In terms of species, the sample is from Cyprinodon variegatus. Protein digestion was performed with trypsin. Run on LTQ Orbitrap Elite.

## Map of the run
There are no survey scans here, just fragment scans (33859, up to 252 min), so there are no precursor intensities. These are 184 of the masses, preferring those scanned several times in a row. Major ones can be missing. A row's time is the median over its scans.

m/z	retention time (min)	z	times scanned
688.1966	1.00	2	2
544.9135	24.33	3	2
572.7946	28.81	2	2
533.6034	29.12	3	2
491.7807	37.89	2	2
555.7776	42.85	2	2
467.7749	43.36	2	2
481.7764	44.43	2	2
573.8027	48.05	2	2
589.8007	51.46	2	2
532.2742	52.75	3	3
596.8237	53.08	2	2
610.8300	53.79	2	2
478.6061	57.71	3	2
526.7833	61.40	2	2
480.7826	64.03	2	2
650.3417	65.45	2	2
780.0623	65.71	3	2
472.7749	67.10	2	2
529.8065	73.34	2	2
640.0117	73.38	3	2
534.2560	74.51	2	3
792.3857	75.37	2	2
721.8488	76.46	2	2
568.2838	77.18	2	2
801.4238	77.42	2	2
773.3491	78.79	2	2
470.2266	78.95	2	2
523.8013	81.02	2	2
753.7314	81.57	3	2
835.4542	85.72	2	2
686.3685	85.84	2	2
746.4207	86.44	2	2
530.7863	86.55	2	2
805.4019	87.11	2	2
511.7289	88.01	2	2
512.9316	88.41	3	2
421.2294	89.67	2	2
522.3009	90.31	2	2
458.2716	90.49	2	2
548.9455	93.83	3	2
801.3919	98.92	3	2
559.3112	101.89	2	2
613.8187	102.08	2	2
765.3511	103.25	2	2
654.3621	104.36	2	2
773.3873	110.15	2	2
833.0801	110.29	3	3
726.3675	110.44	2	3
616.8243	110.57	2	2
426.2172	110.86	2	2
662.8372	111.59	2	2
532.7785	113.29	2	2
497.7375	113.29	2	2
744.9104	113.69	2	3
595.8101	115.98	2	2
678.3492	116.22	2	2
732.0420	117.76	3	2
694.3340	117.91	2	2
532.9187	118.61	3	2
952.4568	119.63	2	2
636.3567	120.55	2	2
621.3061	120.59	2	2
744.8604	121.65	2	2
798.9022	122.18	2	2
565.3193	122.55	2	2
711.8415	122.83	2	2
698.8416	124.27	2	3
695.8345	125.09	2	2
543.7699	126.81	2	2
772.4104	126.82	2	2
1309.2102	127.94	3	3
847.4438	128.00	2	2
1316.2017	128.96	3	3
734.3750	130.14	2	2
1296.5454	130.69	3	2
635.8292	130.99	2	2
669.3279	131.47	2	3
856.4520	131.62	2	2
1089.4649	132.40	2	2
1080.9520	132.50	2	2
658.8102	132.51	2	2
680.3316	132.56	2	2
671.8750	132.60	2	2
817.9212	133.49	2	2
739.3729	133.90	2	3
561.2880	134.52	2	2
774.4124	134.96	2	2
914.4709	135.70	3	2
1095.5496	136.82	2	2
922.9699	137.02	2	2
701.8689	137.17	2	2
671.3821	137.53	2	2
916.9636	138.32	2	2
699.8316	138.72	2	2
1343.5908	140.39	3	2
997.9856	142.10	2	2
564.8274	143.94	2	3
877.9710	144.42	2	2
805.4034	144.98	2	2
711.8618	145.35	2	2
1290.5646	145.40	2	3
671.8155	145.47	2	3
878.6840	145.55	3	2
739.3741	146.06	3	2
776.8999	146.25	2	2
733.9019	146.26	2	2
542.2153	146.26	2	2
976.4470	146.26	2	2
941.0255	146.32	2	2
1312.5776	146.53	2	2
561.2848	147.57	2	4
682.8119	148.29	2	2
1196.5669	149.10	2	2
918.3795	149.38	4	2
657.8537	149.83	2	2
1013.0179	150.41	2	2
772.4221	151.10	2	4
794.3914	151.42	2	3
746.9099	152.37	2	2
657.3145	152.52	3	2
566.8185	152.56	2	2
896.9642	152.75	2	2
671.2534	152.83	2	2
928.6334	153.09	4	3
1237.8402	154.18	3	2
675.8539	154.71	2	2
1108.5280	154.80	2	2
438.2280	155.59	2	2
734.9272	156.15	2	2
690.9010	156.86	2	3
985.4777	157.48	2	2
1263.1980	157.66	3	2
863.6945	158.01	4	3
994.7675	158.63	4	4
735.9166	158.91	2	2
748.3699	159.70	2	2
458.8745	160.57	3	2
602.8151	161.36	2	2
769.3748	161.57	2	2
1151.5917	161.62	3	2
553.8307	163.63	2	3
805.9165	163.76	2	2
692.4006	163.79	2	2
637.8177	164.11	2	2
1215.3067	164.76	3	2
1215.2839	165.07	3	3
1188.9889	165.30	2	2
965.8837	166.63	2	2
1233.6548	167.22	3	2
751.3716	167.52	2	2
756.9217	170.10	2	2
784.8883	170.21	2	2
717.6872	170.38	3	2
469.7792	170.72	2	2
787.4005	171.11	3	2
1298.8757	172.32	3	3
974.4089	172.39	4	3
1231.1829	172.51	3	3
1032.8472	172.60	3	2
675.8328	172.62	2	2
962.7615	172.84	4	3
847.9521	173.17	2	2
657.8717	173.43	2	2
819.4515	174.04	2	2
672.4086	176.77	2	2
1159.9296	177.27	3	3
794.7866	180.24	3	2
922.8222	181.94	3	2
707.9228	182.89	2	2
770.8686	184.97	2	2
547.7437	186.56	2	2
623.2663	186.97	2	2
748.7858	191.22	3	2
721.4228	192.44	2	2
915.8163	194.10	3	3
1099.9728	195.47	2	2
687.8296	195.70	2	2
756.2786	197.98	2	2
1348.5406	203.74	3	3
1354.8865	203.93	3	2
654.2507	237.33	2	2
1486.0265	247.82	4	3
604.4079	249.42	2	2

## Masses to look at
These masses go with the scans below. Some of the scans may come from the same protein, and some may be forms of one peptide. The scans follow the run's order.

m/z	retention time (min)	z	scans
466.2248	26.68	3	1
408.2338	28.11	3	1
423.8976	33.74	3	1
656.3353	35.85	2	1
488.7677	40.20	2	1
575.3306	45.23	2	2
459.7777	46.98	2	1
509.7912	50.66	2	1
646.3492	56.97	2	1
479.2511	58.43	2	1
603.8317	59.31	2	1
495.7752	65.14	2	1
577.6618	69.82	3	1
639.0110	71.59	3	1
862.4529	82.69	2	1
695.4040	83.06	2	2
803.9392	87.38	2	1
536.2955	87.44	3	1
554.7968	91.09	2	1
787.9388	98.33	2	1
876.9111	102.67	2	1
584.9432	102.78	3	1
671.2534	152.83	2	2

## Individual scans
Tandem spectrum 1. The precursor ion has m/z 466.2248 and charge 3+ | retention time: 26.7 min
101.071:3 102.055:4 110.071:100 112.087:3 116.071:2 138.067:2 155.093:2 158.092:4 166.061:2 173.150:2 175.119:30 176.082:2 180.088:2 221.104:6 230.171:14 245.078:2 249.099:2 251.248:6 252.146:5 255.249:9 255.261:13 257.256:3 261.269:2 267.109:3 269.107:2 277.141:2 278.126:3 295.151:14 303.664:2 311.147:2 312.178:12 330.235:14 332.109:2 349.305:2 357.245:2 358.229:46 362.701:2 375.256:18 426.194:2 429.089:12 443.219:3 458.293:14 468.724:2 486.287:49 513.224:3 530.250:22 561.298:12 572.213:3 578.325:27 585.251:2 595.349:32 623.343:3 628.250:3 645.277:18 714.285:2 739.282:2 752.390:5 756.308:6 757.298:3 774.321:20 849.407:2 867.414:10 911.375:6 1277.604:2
Interpretation: [TMT6plex]-QQHEDSMHR, 99%
Protein: UTP--glucose-1-phosphate uridylyltransferase (A0A3Q2D5E9)
Explained peaks:
175.119  y1
312.178  y2
443.219  y3
530.250  y4
645.277  y5
774.321  y6
911.375  y7
358.229  b1
486.287  b2
623.343  b3
752.390  b4
867.414  b5
158.092  y1-NH3
295.151  y2-NH3
426.194  y3-NH3
513.224  y4-NH3
628.250  y5-NH3
756.308  y6-H2O
757.298  y6-NH3
303.664  b3-NH3 2+
849.407  b5-H2O
468.724  b6-H2O 2+
330.235  a1
458.293  a2
595.349  a3
245.078  int ED
249.099  int HE-H2O
267.109  int HE
269.107  int MH
332.109  int EDS
101.071  imm(Q)
102.055  imm(E)
110.071  imm(H)
112.087  imm(R-NH3)
230.171  whole tag

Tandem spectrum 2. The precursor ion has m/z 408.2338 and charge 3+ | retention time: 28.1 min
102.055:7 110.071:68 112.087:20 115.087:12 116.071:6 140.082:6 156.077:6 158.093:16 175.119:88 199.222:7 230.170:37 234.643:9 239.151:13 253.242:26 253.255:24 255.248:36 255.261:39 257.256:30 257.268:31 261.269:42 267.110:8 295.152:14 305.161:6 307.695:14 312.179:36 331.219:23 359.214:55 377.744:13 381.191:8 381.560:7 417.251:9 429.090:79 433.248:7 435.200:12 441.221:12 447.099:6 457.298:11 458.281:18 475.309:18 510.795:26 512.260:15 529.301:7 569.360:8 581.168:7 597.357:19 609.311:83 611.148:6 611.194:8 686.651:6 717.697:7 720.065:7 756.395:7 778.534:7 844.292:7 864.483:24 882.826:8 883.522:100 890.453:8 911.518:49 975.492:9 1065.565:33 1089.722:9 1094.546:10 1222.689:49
Interpretation: [TMT6plex]-EVRPAEHR, 99%
Protein: glycogenin glucosyltransferase (A0A3Q2D9U7)
Explained peaks:
175.119  y1
312.179  y2
441.221  y3
512.260  y4
609.311  y5
305.161  y5 2+
864.483  y7
359.214  b1
458.281  b2
307.695  b3 2+
911.518  b6
158.093  y1-NH3
295.152  y2-NH3
597.357  b3-NH3
331.219  a1
883.522  a6
1222.689  parent
435.200  int PAEH
102.055  imm(E)
110.071  imm(H)
112.087  imm(R-NH3)
230.170  whole tag

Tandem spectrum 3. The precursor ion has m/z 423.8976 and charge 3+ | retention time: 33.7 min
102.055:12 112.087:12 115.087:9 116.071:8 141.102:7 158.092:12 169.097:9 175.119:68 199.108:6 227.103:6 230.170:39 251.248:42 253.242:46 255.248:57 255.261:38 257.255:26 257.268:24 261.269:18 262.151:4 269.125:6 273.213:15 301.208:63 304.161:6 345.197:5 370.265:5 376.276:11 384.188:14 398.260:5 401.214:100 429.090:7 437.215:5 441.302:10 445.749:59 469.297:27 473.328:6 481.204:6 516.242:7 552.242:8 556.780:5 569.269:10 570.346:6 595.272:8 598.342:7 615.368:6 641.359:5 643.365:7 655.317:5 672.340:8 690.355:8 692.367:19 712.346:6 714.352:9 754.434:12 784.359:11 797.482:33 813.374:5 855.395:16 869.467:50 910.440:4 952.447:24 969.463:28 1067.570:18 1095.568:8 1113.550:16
Interpretation: [TMT6plex]-APAERDPER, 99%
Protein: OCIA domain-containing protein 1 (OCIAD1, A0A3Q2EFX9)
Explained peaks:
175.119  y1
304.161  y2
401.214  y3
516.242  y4
672.340  y5
301.208  b1
398.260  b2
469.297  b3
598.342  b4
754.434  b5
869.467  b6
1095.568  b8
158.092  y1-NH3
384.188  y3-NH3
655.317  y5-NH3
784.359  y6-NH3
855.395  y7-NH3
952.447  y8-NH3
273.213  a1
370.265  a2
441.302  a3
570.346  a4
1067.570  a8
141.102  int PA-CO
169.097  int PA
199.108  int PE-CO
227.103  int PE
569.269  int PAERD
102.055  imm(E)
112.087  imm(R-NH3)
230.170  whole tag

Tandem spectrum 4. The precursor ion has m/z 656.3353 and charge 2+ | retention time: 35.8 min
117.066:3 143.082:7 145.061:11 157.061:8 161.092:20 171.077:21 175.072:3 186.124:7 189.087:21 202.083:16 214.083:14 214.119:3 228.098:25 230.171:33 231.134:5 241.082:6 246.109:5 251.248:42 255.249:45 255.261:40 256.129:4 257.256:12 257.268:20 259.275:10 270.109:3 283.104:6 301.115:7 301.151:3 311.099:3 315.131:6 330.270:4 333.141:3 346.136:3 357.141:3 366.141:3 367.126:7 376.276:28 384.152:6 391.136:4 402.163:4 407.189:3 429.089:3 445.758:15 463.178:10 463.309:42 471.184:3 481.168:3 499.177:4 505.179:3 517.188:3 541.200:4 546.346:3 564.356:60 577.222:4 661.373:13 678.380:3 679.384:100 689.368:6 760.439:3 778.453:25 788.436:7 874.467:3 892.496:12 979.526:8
Interpretation: TSGSSNVDTSK[TMT6plex], 99%
Protein: Non-selective voltage-gated ion channel VDAC2 (A0A3Q2G6M1)
Explained peaks:
376.276  y1
463.309  y2
564.356  y3
679.384  y4
778.453  y5
892.496  y6
979.526  y7
189.087  b2
246.109  b3
333.141  b4
546.346  y3-H2O
661.373  y4-H2O
760.439  y5-H2O
171.077  b2-H2O
228.098  b3-H2O
315.131  b4-H2O
402.163  b5-H2O
517.188  b6-NH3
161.092  a2
117.066  int SG-CO
145.061  int SG
157.061  int SS-H2O
175.072  int SS
186.124  int NV-CO
202.083  int SN
214.119  int NV
301.151  int SNV
346.136  int GSSN
230.171  whole tag

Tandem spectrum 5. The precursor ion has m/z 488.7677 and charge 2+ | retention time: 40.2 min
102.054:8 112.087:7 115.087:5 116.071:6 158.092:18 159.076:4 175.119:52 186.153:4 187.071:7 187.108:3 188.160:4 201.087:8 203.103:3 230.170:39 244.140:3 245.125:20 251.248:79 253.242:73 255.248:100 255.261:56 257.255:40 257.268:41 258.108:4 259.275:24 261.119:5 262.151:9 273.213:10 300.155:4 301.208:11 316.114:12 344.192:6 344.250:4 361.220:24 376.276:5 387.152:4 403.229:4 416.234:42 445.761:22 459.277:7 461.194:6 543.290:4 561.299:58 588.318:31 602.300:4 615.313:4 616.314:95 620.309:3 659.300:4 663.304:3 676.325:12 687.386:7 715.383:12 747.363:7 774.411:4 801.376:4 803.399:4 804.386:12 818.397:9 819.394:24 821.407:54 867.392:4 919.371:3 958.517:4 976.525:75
Interpretation: [TMT6plex]-ADAEVSR, 60%
Protein: UTP--glucose-1-phosphate uridylyltransferase (A0A3Q2D5E9), if the peptide is right
Explained peaks:
175.119  y1
262.151  y2
361.220  y3
561.299  y5
676.325  y6
301.208  b1
416.234  b2
616.314  b4
715.383  b5
158.092  y1-NH3
244.140  y2-H2O
245.125  y2-NH3
344.192  y3-NH3
543.290  y5-H2O
659.300  y6-NH3
273.213  a1
459.277  a3
588.318  a4
687.386  a5
976.525  parent
300.155  int AEV
316.114  int DAE
102.054  imm(E)
112.087  imm(R-NH3)
230.170  whole tag

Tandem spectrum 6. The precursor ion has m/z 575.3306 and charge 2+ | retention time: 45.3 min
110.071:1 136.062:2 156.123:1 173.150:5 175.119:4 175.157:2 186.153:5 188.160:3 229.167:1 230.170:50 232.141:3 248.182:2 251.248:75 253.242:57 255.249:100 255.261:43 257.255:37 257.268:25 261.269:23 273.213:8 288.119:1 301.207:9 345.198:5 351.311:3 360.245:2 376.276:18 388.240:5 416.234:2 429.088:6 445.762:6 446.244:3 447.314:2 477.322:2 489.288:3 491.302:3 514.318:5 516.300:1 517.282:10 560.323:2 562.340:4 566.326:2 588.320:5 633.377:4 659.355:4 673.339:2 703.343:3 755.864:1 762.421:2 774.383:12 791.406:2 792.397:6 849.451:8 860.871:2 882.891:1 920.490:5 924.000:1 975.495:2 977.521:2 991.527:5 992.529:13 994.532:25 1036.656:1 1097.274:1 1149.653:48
Interpretation: [TMT6plex]-ASEAADK[TMT6plex], 90%
Protein: Receptor expression-enhancing protein (A0A3Q2CAF4)
Explained peaks:
376.276  y1
491.302  y2
562.340  y3
633.377  y4
762.421  y5
849.451  y6
301.207  b1
388.240  b2
517.282  b3
588.320  b4
659.355  b5
774.383  b6
273.213  a1
360.245  a2
489.288  a3
560.323  a4
566.326  parent-H2O 2+
1149.653  parent
230.170  whole tag

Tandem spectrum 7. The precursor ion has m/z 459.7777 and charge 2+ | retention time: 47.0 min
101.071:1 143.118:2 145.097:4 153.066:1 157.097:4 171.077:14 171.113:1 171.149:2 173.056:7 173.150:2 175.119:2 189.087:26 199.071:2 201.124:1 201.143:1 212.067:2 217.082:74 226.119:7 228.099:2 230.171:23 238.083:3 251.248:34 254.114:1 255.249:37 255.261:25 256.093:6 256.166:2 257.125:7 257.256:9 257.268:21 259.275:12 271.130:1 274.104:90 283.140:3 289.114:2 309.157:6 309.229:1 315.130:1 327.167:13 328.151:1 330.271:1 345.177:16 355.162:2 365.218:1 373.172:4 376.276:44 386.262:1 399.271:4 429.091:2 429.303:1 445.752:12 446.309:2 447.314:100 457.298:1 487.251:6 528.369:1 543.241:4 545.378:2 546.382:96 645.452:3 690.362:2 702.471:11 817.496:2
Interpretation: TDGVVAK[TMT6plex], 99%
Protein: 40S ribosomal protein S21 (A0A3Q2D493)
Explained peaks:
376.276  y1
447.314  y2
546.382  y3
645.452  y4
702.471  y5
817.496  y6
217.082  b2
274.104  b3
373.172  b4
429.303  y2-H2O
528.369  y3-H2O
199.071  b2-H2O
256.093  b3-H2O
355.162  b4-H2O
189.087  a2
345.177  a4
143.118  int VA-CO
157.097  int GV
171.113  int VA
173.056  int DG
256.166  int GVV
230.171  whole tag

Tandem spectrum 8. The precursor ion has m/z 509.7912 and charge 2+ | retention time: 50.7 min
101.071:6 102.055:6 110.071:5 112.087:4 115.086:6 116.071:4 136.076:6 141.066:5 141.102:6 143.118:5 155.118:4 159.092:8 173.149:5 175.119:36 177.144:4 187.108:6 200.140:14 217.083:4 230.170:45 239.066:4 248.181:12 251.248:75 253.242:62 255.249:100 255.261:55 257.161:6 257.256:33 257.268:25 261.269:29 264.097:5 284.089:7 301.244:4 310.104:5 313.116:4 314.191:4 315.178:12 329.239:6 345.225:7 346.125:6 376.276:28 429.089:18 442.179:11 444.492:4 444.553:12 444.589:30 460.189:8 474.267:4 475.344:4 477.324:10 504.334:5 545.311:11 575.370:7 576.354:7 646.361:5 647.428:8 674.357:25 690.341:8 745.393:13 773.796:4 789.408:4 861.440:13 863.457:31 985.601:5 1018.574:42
Interpretation: [TMT6plex]-VSEEAVR, 90%
Protein: Protein phosphatase 1B (A0A3Q2E694)
Explained peaks:
175.119  y1
345.225  y3
474.267  y4
690.341  y6
329.239  b1
545.311  b3
674.357  b4
745.393  b5
257.161  y2-NH3
301.244  a1
646.361  a4
1018.574  parent
102.055  imm(E)
112.087  imm(R-NH3)
230.170  whole tag

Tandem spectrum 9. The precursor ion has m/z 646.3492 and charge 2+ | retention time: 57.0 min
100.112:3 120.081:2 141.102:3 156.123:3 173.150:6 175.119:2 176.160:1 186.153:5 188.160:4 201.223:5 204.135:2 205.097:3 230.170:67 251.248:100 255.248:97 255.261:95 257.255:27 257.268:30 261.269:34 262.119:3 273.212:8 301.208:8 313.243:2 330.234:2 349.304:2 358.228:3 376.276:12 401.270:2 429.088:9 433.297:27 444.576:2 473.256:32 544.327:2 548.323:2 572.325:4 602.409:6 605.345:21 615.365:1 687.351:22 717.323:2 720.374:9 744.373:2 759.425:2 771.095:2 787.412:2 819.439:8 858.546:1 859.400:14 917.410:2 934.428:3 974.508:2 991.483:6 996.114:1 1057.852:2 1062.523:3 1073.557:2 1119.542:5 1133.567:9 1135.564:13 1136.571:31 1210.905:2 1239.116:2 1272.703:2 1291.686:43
Interpretation: [TMT6plex]-AGDVDGDGK[TMT6plex], 99%
Protein: Parvalbumin (A0A3Q2E620)
Explained peaks:
376.276  y1
433.297  y2
548.323  y3
605.345  y4
720.374  y5
819.439  y6
991.483  y8
301.208  b1
358.228  b2
473.256  b3
572.325  b4
687.351  b5
744.373  b6
859.400  b7
273.212  a1
330.234  a2
544.327  a4
1291.686  parent
230.170  whole tag

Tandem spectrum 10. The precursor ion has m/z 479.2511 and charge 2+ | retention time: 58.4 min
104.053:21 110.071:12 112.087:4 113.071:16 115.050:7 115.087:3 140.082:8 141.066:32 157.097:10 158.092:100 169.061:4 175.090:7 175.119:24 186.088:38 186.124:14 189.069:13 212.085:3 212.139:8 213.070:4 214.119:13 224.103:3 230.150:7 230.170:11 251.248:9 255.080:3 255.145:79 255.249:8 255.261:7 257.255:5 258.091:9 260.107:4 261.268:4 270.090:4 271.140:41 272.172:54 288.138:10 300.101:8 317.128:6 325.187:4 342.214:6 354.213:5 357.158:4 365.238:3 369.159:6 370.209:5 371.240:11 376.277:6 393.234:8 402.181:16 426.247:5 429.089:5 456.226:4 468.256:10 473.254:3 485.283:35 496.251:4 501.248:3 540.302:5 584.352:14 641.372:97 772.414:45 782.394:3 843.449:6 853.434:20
Interpretation: NAMGVNVPR, 99%
Protein: UTP--glucose-1-phosphate uridylyltransferase (A0A3Q2D5E9)
Explained peaks:
175.119  y1
272.172  y2
371.240  y3
485.283  y4
584.352  y5
641.372  y6
772.414  y7
843.449  y8
186.088  b2
317.128  b3
255.145  y2-NH3
354.213  y3-NH3
468.256  y4-NH3
169.061  b2-NH3
300.101  b3-NH3
158.092  a2
157.097  int GV
186.124  int VN-CO
189.069  int MG
214.119  int VN
260.107  int AMG
271.140  int GVN
288.138  int MGV
370.209  int GVNV
402.181  int MGVN
104.053  imm(M)
112.087  imm(R-NH3)

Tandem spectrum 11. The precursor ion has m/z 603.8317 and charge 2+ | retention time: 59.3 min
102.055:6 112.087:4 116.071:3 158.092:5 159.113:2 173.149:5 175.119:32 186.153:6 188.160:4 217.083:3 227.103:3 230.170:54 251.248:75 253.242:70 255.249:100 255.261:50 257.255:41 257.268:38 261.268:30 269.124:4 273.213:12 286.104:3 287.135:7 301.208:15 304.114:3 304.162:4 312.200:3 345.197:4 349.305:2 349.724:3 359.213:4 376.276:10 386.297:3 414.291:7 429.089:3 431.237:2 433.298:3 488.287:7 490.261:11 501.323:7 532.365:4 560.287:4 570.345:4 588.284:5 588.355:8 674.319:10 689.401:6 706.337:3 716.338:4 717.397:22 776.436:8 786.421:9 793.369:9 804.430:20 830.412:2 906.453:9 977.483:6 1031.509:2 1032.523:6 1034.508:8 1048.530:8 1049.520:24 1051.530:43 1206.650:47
Interpretation: [TMT6plex]-ALSSESVER, 99%
Protein: Protein-serine/threonine kinase (A0A3Q2E9Q5)
Explained peaks:
175.119  y1
304.162  y2
490.261  y4
706.337  y6
793.369  y7
906.453  y8
301.208  b1
414.291  b2
501.323  b3
588.355  b4
717.397  b5
804.430  b6
158.092  y1-NH3
287.135  y2-NH3
570.345  b4-H2O
786.421  b6-H2O
273.213  a1
386.297  a2
689.401  a5
776.436  a6
1206.650  parent
286.104  int SSE-H2O
304.114  int SSE
102.055  imm(E)
112.087  imm(R-NH3)
230.170  whole tag

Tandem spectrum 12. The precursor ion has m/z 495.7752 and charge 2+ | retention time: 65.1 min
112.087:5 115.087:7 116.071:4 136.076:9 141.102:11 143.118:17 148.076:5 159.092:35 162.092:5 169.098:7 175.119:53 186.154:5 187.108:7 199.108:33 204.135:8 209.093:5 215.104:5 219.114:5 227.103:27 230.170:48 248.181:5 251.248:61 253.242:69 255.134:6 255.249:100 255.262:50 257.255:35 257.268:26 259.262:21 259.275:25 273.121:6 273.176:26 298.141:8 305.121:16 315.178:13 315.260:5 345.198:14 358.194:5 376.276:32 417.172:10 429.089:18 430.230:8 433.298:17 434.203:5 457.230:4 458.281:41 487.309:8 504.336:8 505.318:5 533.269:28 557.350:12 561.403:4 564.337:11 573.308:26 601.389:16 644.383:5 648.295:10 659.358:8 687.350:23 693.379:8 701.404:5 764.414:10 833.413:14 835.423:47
Interpretation: [TMT6plex]-IDVSGDR, 85%
Protein: Protein kinase C (A0A3Q2DBV7)
Explained peaks:
175.119  y1
434.203  y4
533.269  y5
648.295  y6
458.281  b2
557.350  b3
644.383  b4
701.404  b5
273.121  y2-NH3
417.172  y4-NH3
209.093  y4-NH3 2+
315.260  a1
112.087  imm(R-NH3)
230.170  whole tag

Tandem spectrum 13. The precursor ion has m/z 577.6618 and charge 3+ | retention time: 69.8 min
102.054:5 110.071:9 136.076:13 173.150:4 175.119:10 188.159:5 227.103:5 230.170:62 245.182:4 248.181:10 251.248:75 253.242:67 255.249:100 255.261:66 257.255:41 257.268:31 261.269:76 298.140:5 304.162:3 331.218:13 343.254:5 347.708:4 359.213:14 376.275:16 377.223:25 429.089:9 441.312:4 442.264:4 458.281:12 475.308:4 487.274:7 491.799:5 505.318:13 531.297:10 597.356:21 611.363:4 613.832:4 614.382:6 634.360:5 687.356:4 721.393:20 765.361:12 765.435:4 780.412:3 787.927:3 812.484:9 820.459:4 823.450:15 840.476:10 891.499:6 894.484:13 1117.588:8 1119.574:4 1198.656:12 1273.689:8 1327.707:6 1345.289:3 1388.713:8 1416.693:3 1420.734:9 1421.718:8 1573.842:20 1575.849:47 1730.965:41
Interpretation: [TMT6plex]-IDRPEAVSEEK[TMT6plex], 99%
Protein: small monomeric GTPase (A0A3Q2EJB3)
Explained peaks:
376.275  y1
505.318  y2
634.360  y3
721.393  y4
820.459  y5
891.499  y6
1117.588  y8
1273.689  y9
1388.713  y10
343.254  b1
458.281  b2
614.382  b3
840.476  b5
613.832  b9 2+
597.356  b3-NH3
347.708  b4-NH3 2+
823.450  b5-NH3
894.484  b6-NH3
812.484  a5
1730.965  parent
102.054  imm(E)
230.170  whole tag

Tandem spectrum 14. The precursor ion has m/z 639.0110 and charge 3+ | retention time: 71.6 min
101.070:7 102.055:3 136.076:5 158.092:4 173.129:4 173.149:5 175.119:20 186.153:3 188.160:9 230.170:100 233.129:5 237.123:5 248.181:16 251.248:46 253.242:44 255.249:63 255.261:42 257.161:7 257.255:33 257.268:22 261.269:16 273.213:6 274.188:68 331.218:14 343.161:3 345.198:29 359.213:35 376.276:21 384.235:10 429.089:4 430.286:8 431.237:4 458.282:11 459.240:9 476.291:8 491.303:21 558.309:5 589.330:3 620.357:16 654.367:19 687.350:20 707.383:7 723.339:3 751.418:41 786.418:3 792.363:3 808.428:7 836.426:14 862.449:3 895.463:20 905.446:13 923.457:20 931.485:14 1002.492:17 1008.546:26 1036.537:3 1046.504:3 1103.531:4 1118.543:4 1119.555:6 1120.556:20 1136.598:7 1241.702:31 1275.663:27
Interpretation: INRPPEESIQPYDK[TMT6plex], 99%
Protein: UTP--glucose-1-phosphate uridylyltransferase (A0A3Q2D5E9)
Explained peaks:
376.276  y1
491.303  y2
654.367  y3
751.418  y4
384.235  b3
707.383  b6
836.426  b7
923.457  b8
1036.537  b9
862.449  y5-NH3
431.237  y5-H2O 2+
905.446  b8-H2O
808.428  a7
895.463  a8
1008.546  a9
101.070  imm(Q)
102.055  imm(E)
136.076  imm(Y)
230.170  whole tag

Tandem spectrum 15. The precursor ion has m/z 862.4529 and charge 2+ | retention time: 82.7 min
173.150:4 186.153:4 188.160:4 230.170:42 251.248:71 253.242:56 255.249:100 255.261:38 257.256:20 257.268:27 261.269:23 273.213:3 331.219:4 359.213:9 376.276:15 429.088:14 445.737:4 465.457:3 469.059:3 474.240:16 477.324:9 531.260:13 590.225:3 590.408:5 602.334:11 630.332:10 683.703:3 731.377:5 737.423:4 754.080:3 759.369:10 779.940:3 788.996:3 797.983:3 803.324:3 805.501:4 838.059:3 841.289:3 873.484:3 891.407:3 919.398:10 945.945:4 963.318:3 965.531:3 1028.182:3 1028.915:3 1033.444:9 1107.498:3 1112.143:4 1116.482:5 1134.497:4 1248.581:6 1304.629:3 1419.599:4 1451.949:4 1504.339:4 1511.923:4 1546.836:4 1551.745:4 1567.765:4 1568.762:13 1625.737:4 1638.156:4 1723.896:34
Interpretation: [TMT6plex]-EN[Deamidated]GVEC[Carbamidomethyl]NTLTK[TMT6plex], 99%
Protein: Solute carrier organic anion transporter family member (A0A3Q2DKZ7)
Explained peaks:
376.276  y1
477.324  y2
590.408  y3
805.501  y5
965.531  y6
359.213  b1
474.240  b2
531.260  b3
630.332  b4
759.369  b5
919.398  b6
1033.444  b7
1134.497  b8
1116.482  b8-H2O
331.219  a1
602.334  a4
731.377  a5
891.407  a6
1723.896  parent
230.170  whole tag

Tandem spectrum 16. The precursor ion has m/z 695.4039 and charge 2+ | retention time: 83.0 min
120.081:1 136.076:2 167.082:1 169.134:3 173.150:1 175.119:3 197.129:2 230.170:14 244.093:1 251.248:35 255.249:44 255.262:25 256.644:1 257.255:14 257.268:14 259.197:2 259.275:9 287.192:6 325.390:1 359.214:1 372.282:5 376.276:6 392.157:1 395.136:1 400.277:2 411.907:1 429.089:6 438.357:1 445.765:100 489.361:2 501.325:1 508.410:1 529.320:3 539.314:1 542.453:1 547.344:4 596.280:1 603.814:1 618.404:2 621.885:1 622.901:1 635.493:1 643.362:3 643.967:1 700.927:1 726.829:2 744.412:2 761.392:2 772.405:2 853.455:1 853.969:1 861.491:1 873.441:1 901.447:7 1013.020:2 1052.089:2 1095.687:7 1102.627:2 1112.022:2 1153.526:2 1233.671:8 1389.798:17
Interpretation: [TMT6plex]-GIENEELK[TMT6plex], 90%
Protein: Diaphanous related formin 1 (A0A3Q2CXX4)
Explained peaks:
376.276  y1
489.361  y2
618.404  y3
861.491  y5
287.192  b1
400.277  b2
529.320  b3
643.362  b4
772.405  b5
901.447  b6
259.197  a1
372.282  a2
501.325  a3
744.412  a5
1389.798  parent
230.170  whole tag

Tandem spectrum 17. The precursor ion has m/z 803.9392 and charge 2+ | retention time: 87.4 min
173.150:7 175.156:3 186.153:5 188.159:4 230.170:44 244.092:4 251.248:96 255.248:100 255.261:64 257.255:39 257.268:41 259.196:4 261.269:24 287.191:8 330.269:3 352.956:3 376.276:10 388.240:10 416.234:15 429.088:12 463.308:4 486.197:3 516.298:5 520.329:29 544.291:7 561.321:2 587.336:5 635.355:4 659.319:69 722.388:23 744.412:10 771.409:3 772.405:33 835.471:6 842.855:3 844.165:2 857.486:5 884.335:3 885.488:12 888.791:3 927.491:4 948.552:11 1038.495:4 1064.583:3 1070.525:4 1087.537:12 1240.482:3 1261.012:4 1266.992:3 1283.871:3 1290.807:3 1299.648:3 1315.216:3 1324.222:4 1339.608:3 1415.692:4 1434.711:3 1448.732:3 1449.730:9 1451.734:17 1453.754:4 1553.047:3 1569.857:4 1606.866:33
Interpretation: [TMT6plex]-GEQDLISDGSK[TMT6plex], 99%
Protein: ATP-dependent (S)-NAD(P)H-hydrate dehydratase (A0A3Q2D6V7)
Explained peaks:
376.276  y1
463.308  y2
520.329  y3
635.355  y4
722.388  y5
835.471  y6
948.552  y7
287.191  b1
416.234  b2
544.291  b3
659.319  b4
772.405  b5
885.488  b6
1087.537  b8
1070.525  b8-NH3
259.196  a1
388.240  a2
516.298  a3
744.412  a5
857.486  a6
1606.866  parent
230.170  whole tag

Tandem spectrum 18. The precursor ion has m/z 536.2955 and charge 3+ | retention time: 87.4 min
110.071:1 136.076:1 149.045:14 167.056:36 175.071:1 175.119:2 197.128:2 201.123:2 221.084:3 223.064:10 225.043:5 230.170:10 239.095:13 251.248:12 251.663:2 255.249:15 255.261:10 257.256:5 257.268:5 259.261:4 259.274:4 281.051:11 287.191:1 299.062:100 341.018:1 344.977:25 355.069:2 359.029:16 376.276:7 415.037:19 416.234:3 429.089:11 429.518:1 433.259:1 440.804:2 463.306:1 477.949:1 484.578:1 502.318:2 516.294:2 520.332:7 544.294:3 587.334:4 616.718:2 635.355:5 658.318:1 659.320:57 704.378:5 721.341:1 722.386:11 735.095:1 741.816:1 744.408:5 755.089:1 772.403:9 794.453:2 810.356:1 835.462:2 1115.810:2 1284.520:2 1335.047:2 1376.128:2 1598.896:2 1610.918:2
The same neutral mass as scan 17, in a different charge state and at about the same time. Recurring here: that scan's b3, b4, b5, y1, y2, y3, y4 and y5.
Interpretation: [TMT6plex]-GEQDLISDGSK[TMT6plex], 99%
Protein: ATP-dependent (S)-NAD(P)H-hydrate dehydratase (A0A3Q2D6V7)
Explained peaks:
376.276  y1
463.306  y2
520.332  y3
635.355  y4
722.386  y5
287.191  b1
416.234  b2
544.294  b3
659.320  b4
772.403  b5
502.318  y3-H2O
251.663  y3-H2O 2+
704.378  y5-H2O
516.294  a3
744.408  a5
230.170  whole tag

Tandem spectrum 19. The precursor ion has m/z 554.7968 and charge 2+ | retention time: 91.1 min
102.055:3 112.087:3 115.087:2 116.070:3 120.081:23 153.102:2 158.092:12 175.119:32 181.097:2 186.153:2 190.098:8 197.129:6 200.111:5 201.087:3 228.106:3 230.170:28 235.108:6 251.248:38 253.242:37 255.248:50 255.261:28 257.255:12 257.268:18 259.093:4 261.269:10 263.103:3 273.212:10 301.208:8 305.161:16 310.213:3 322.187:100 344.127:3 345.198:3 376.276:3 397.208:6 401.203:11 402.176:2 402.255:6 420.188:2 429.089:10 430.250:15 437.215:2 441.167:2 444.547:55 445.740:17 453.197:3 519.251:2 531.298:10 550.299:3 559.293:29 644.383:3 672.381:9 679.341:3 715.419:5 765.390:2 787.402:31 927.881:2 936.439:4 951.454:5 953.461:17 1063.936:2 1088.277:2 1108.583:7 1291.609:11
Interpretation: [TMT6plex]-AEELDFR, 99%
Protein: Diaphanous related formin 1 (A0A3Q2CXX4)
Explained peaks:
175.119  y1
322.187  y2
437.215  y3
550.299  y4
679.341  y5
301.208  b1
430.250  b2
559.293  b3
672.381  b4
787.402  b5
158.092  y1-NH3
305.161  y2-NH3
420.188  y3-NH3
273.212  a1
402.255  a2
531.298  a3
644.383  a4
1108.583  parent
235.108  int DF-CO
259.093  int EE
263.103  int DF
102.055  imm(E)
112.087  imm(R-NH3)
120.081  imm(F)
230.170  whole tag

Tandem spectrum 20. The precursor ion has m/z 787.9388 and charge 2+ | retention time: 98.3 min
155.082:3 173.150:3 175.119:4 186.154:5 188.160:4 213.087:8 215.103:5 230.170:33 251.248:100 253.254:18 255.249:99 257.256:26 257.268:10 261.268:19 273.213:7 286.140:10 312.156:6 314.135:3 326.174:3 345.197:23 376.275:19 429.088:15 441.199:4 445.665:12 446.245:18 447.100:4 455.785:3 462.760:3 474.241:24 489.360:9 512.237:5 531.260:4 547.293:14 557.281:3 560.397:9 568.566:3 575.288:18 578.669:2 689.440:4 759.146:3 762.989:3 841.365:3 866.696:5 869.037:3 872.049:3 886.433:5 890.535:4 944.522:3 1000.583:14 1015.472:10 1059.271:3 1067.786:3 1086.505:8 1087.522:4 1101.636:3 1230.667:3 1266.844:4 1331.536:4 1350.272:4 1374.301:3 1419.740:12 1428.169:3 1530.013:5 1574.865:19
Interpretation: [TMT6plex]-DETPDVEAIK[TMT6plex], 99%
Protein: Solute carrier organic anion transporter family member (A0A3Q2DKZ7)
Explained peaks:
376.275  y1
489.360  y2
560.397  y3
689.440  y4
1000.583  y7
1101.636  y8
1230.667  y9
345.197  b1
474.241  b2
575.288  b3
886.433  b6
1015.472  b7
1086.505  b8
557.281  b3-H2O
446.245  a2
547.293  a3
1574.865  parent
312.156  int PDV
314.135  int TPD
441.199  int PDVE
512.237  int PDVEA
230.170  whole tag

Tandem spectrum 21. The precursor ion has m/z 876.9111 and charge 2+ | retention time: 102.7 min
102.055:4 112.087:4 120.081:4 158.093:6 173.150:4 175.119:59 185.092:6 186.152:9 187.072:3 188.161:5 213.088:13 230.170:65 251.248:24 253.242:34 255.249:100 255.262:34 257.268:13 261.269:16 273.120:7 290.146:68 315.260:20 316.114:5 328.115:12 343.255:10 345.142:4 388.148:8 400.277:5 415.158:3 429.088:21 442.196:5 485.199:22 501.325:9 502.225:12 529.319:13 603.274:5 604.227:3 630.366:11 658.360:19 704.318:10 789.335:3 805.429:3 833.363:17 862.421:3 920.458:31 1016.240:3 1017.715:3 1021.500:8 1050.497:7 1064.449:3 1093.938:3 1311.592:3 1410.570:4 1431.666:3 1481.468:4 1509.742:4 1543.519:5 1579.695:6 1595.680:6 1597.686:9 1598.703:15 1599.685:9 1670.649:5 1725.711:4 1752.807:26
Interpretation: [TMT6plex]-LGEEFDETTPDDR, 99%
Protein: Cellular retinoic acid-binding protein 1 (A0A3Q2DP56)
Explained peaks:
175.119  y1
290.146  y2
502.225  y4
603.274  y5
704.318  y6
833.363  y7
1410.570  y12
343.255  b1
400.277  b2
529.319  b3
658.360  b4
805.429  b5
920.458  b6
158.093  y1-NH3
273.120  y2-NH3
388.148  y3-NH3
485.199  y4-NH3
315.260  a1
501.325  a3
630.366  a4
1752.807  parent
316.114  int GEE
328.115  int PDD
102.055  imm(E)
112.087  imm(R-NH3)
120.081  imm(F)
230.170  whole tag

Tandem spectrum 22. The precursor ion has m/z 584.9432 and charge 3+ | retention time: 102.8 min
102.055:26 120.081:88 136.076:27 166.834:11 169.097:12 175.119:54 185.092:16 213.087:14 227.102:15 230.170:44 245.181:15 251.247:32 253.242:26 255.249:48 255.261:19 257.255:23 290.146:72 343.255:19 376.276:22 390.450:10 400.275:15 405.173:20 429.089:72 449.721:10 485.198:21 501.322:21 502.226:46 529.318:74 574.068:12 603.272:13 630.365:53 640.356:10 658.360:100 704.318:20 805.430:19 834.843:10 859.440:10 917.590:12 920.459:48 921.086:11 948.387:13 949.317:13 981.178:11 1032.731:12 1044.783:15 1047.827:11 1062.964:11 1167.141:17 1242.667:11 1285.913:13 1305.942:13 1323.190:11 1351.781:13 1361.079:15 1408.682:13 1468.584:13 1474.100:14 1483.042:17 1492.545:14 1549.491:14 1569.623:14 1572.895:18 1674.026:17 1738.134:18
Same neutral mass as scan 21, in a different charge state and at about the same time. Shared peaks include that scan's b4, b5, b6, y1, y2, y4, y5 and y6.
Interpretation: [TMT6plex]-LGEEFDETTPDDR, 99%
Protein: Cellular retinoic acid-binding protein 1 (A0A3Q2DP56)
Explained peaks:
175.119  y1
290.146  y2
405.173  y3
502.226  y4
603.272  y5
704.318  y6
948.387  y8
343.255  b1
400.275  b2
529.318  b3
658.360  b4
805.430  b5
920.459  b6
485.198  y4-NH3
640.356  b4-H2O
501.322  a3
630.365  a4
185.092  int PD-CO
213.087  int PD
102.055  imm(E)
120.081  imm(F)
230.170  whole tag

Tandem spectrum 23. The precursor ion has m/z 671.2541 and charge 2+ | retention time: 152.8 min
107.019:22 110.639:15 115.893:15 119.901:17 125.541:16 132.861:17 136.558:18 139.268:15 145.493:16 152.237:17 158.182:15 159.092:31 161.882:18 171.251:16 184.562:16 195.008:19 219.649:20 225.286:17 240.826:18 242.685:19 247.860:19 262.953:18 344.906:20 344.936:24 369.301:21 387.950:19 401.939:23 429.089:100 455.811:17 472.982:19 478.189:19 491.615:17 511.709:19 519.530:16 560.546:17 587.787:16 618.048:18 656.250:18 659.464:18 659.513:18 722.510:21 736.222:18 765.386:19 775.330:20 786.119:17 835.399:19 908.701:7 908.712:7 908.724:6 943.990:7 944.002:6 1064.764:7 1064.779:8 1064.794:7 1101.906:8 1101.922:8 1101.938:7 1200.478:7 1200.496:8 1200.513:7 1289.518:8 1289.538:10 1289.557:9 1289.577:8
Interpretation: unidentified

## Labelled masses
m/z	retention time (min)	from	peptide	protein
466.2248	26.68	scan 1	[TMT6plex]-QQHEDSMHR	UTP--glucose-1-phosphate uridylyltransferase (A0A3Q2D5E9)
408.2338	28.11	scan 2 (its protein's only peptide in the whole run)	[TMT6plex]-EVRPAEHR	glycogenin glucosyltransferase (A0A3Q2D9U7) (rests on one peptide)
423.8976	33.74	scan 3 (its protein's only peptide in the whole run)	[TMT6plex]-APAERDPER	OCIAD1 (rests on one peptide)
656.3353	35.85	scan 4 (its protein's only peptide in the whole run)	TSGSSNVDTSK[TMT6plex]	Non-selective voltage-gated ion channel VDAC2 (A0A3Q2G6M1) (rests on one peptide)
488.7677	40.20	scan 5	[TMT6plex]-ADAEVSR (uncertain)	UTP--glucose-1-phosphate uridylyltransferase (A0A3Q2D5E9), if the peptide is right
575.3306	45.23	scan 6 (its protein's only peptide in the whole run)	[TMT6plex]-ASEAADK[TMT6plex]	Receptor expression-enhancing protein (A0A3Q2CAF4) (rests on one peptide)
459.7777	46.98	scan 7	TDGVVAK[TMT6plex]	40S ribosomal protein S21 (A0A3Q2D493)
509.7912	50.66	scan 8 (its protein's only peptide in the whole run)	[TMT6plex]-VSEEAVR	Protein phosphatase 1B (A0A3Q2E694) (rests on one peptide)
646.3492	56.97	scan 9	[TMT6plex]-AGDVDGDGK[TMT6plex]	Parvalbumin (A0A3Q2E620)
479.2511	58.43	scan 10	NAMGVNVPR	UTP--glucose-1-phosphate uridylyltransferase (A0A3Q2D5E9)
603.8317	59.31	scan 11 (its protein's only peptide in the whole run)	[TMT6plex]-ALSSESVER	Protein-serine/threonine kinase (A0A3Q2E9Q5) (rests on one peptide)
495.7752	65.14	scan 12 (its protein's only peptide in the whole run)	[TMT6plex]-IDVSGDR	Protein kinase C (A0A3Q2DBV7) (rests on one peptide)
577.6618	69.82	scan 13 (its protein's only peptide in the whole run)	[TMT6plex]-IDRPEAVSEEK[TMT6plex]	small monomeric GTPase (A0A3Q2EJB3) (rests on one peptide)
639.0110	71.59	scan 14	INRPPEESIQPYDK[TMT6plex]	UTP--glucose-1-phosphate uridylyltransferase (A0A3Q2D5E9)
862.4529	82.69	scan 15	[TMT6plex]-EN[Deamidated]GVEC[Carbamidomethyl]NTLTK[TMT6plex]	Solute carrier organic anion transporter family member (A0A3Q2DKZ7)
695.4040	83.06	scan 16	[TMT6plex]-GIENEELK[TMT6plex]	Diaphanous related formin 1 (A0A3Q2CXX4)
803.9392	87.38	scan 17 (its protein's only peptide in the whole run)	[TMT6plex]-GEQDLISDGSK[TMT6plex]	ATP-dependent (S)-NAD(P)H-hydrate dehydratase (A0A3Q2D6V7) (rests on one peptide)
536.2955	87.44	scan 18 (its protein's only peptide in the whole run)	[TMT6plex]-GEQDLISDGSK[TMT6plex]	ATP-dependent (S)-NAD(P)H-hydrate dehydratase (A0A3Q2D6V7) (rests on one peptide)
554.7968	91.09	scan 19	[TMT6plex]-AEELDFR	Diaphanous related formin 1 (A0A3Q2CXX4)
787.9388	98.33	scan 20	[TMT6plex]-DETPDVEAIK[TMT6plex]	Solute carrier organic anion transporter family member (A0A3Q2DKZ7)
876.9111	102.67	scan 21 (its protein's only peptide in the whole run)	[TMT6plex]-LGEEFDETTPDDR	Cellular retinoic acid-binding protein 1 (A0A3Q2DP56) (rests on one peptide)
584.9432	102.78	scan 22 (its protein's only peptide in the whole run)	[TMT6plex]-LGEEFDETTPDDR	Cellular retinoic acid-binding protein 1 (A0A3Q2DP56) (rests on one peptide)
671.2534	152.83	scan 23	unassigned	-

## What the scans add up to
- Scans 1, 10 and 14: 3 peptides of UTP--glucose-1-phosphate uridylyltransferase (A0A3Q2D5E9). These scans cover residues 22-30, 74-87 and 377-385 of its 504 residues. Scan 5 may belong here too.
- Scans 15 and 20: 2 peptides of Solute carrier organic anion transporter family member (A0A3Q2DKZ7). These scans cover residues 141-150 and 658-668 of its 688 residues.
- Scans 16 and 19: 2 peptides of Diaphanous related formin 1 (A0A3Q2CXX4). These scans cover residues 318-324 and 345-352 of its 1183 residues.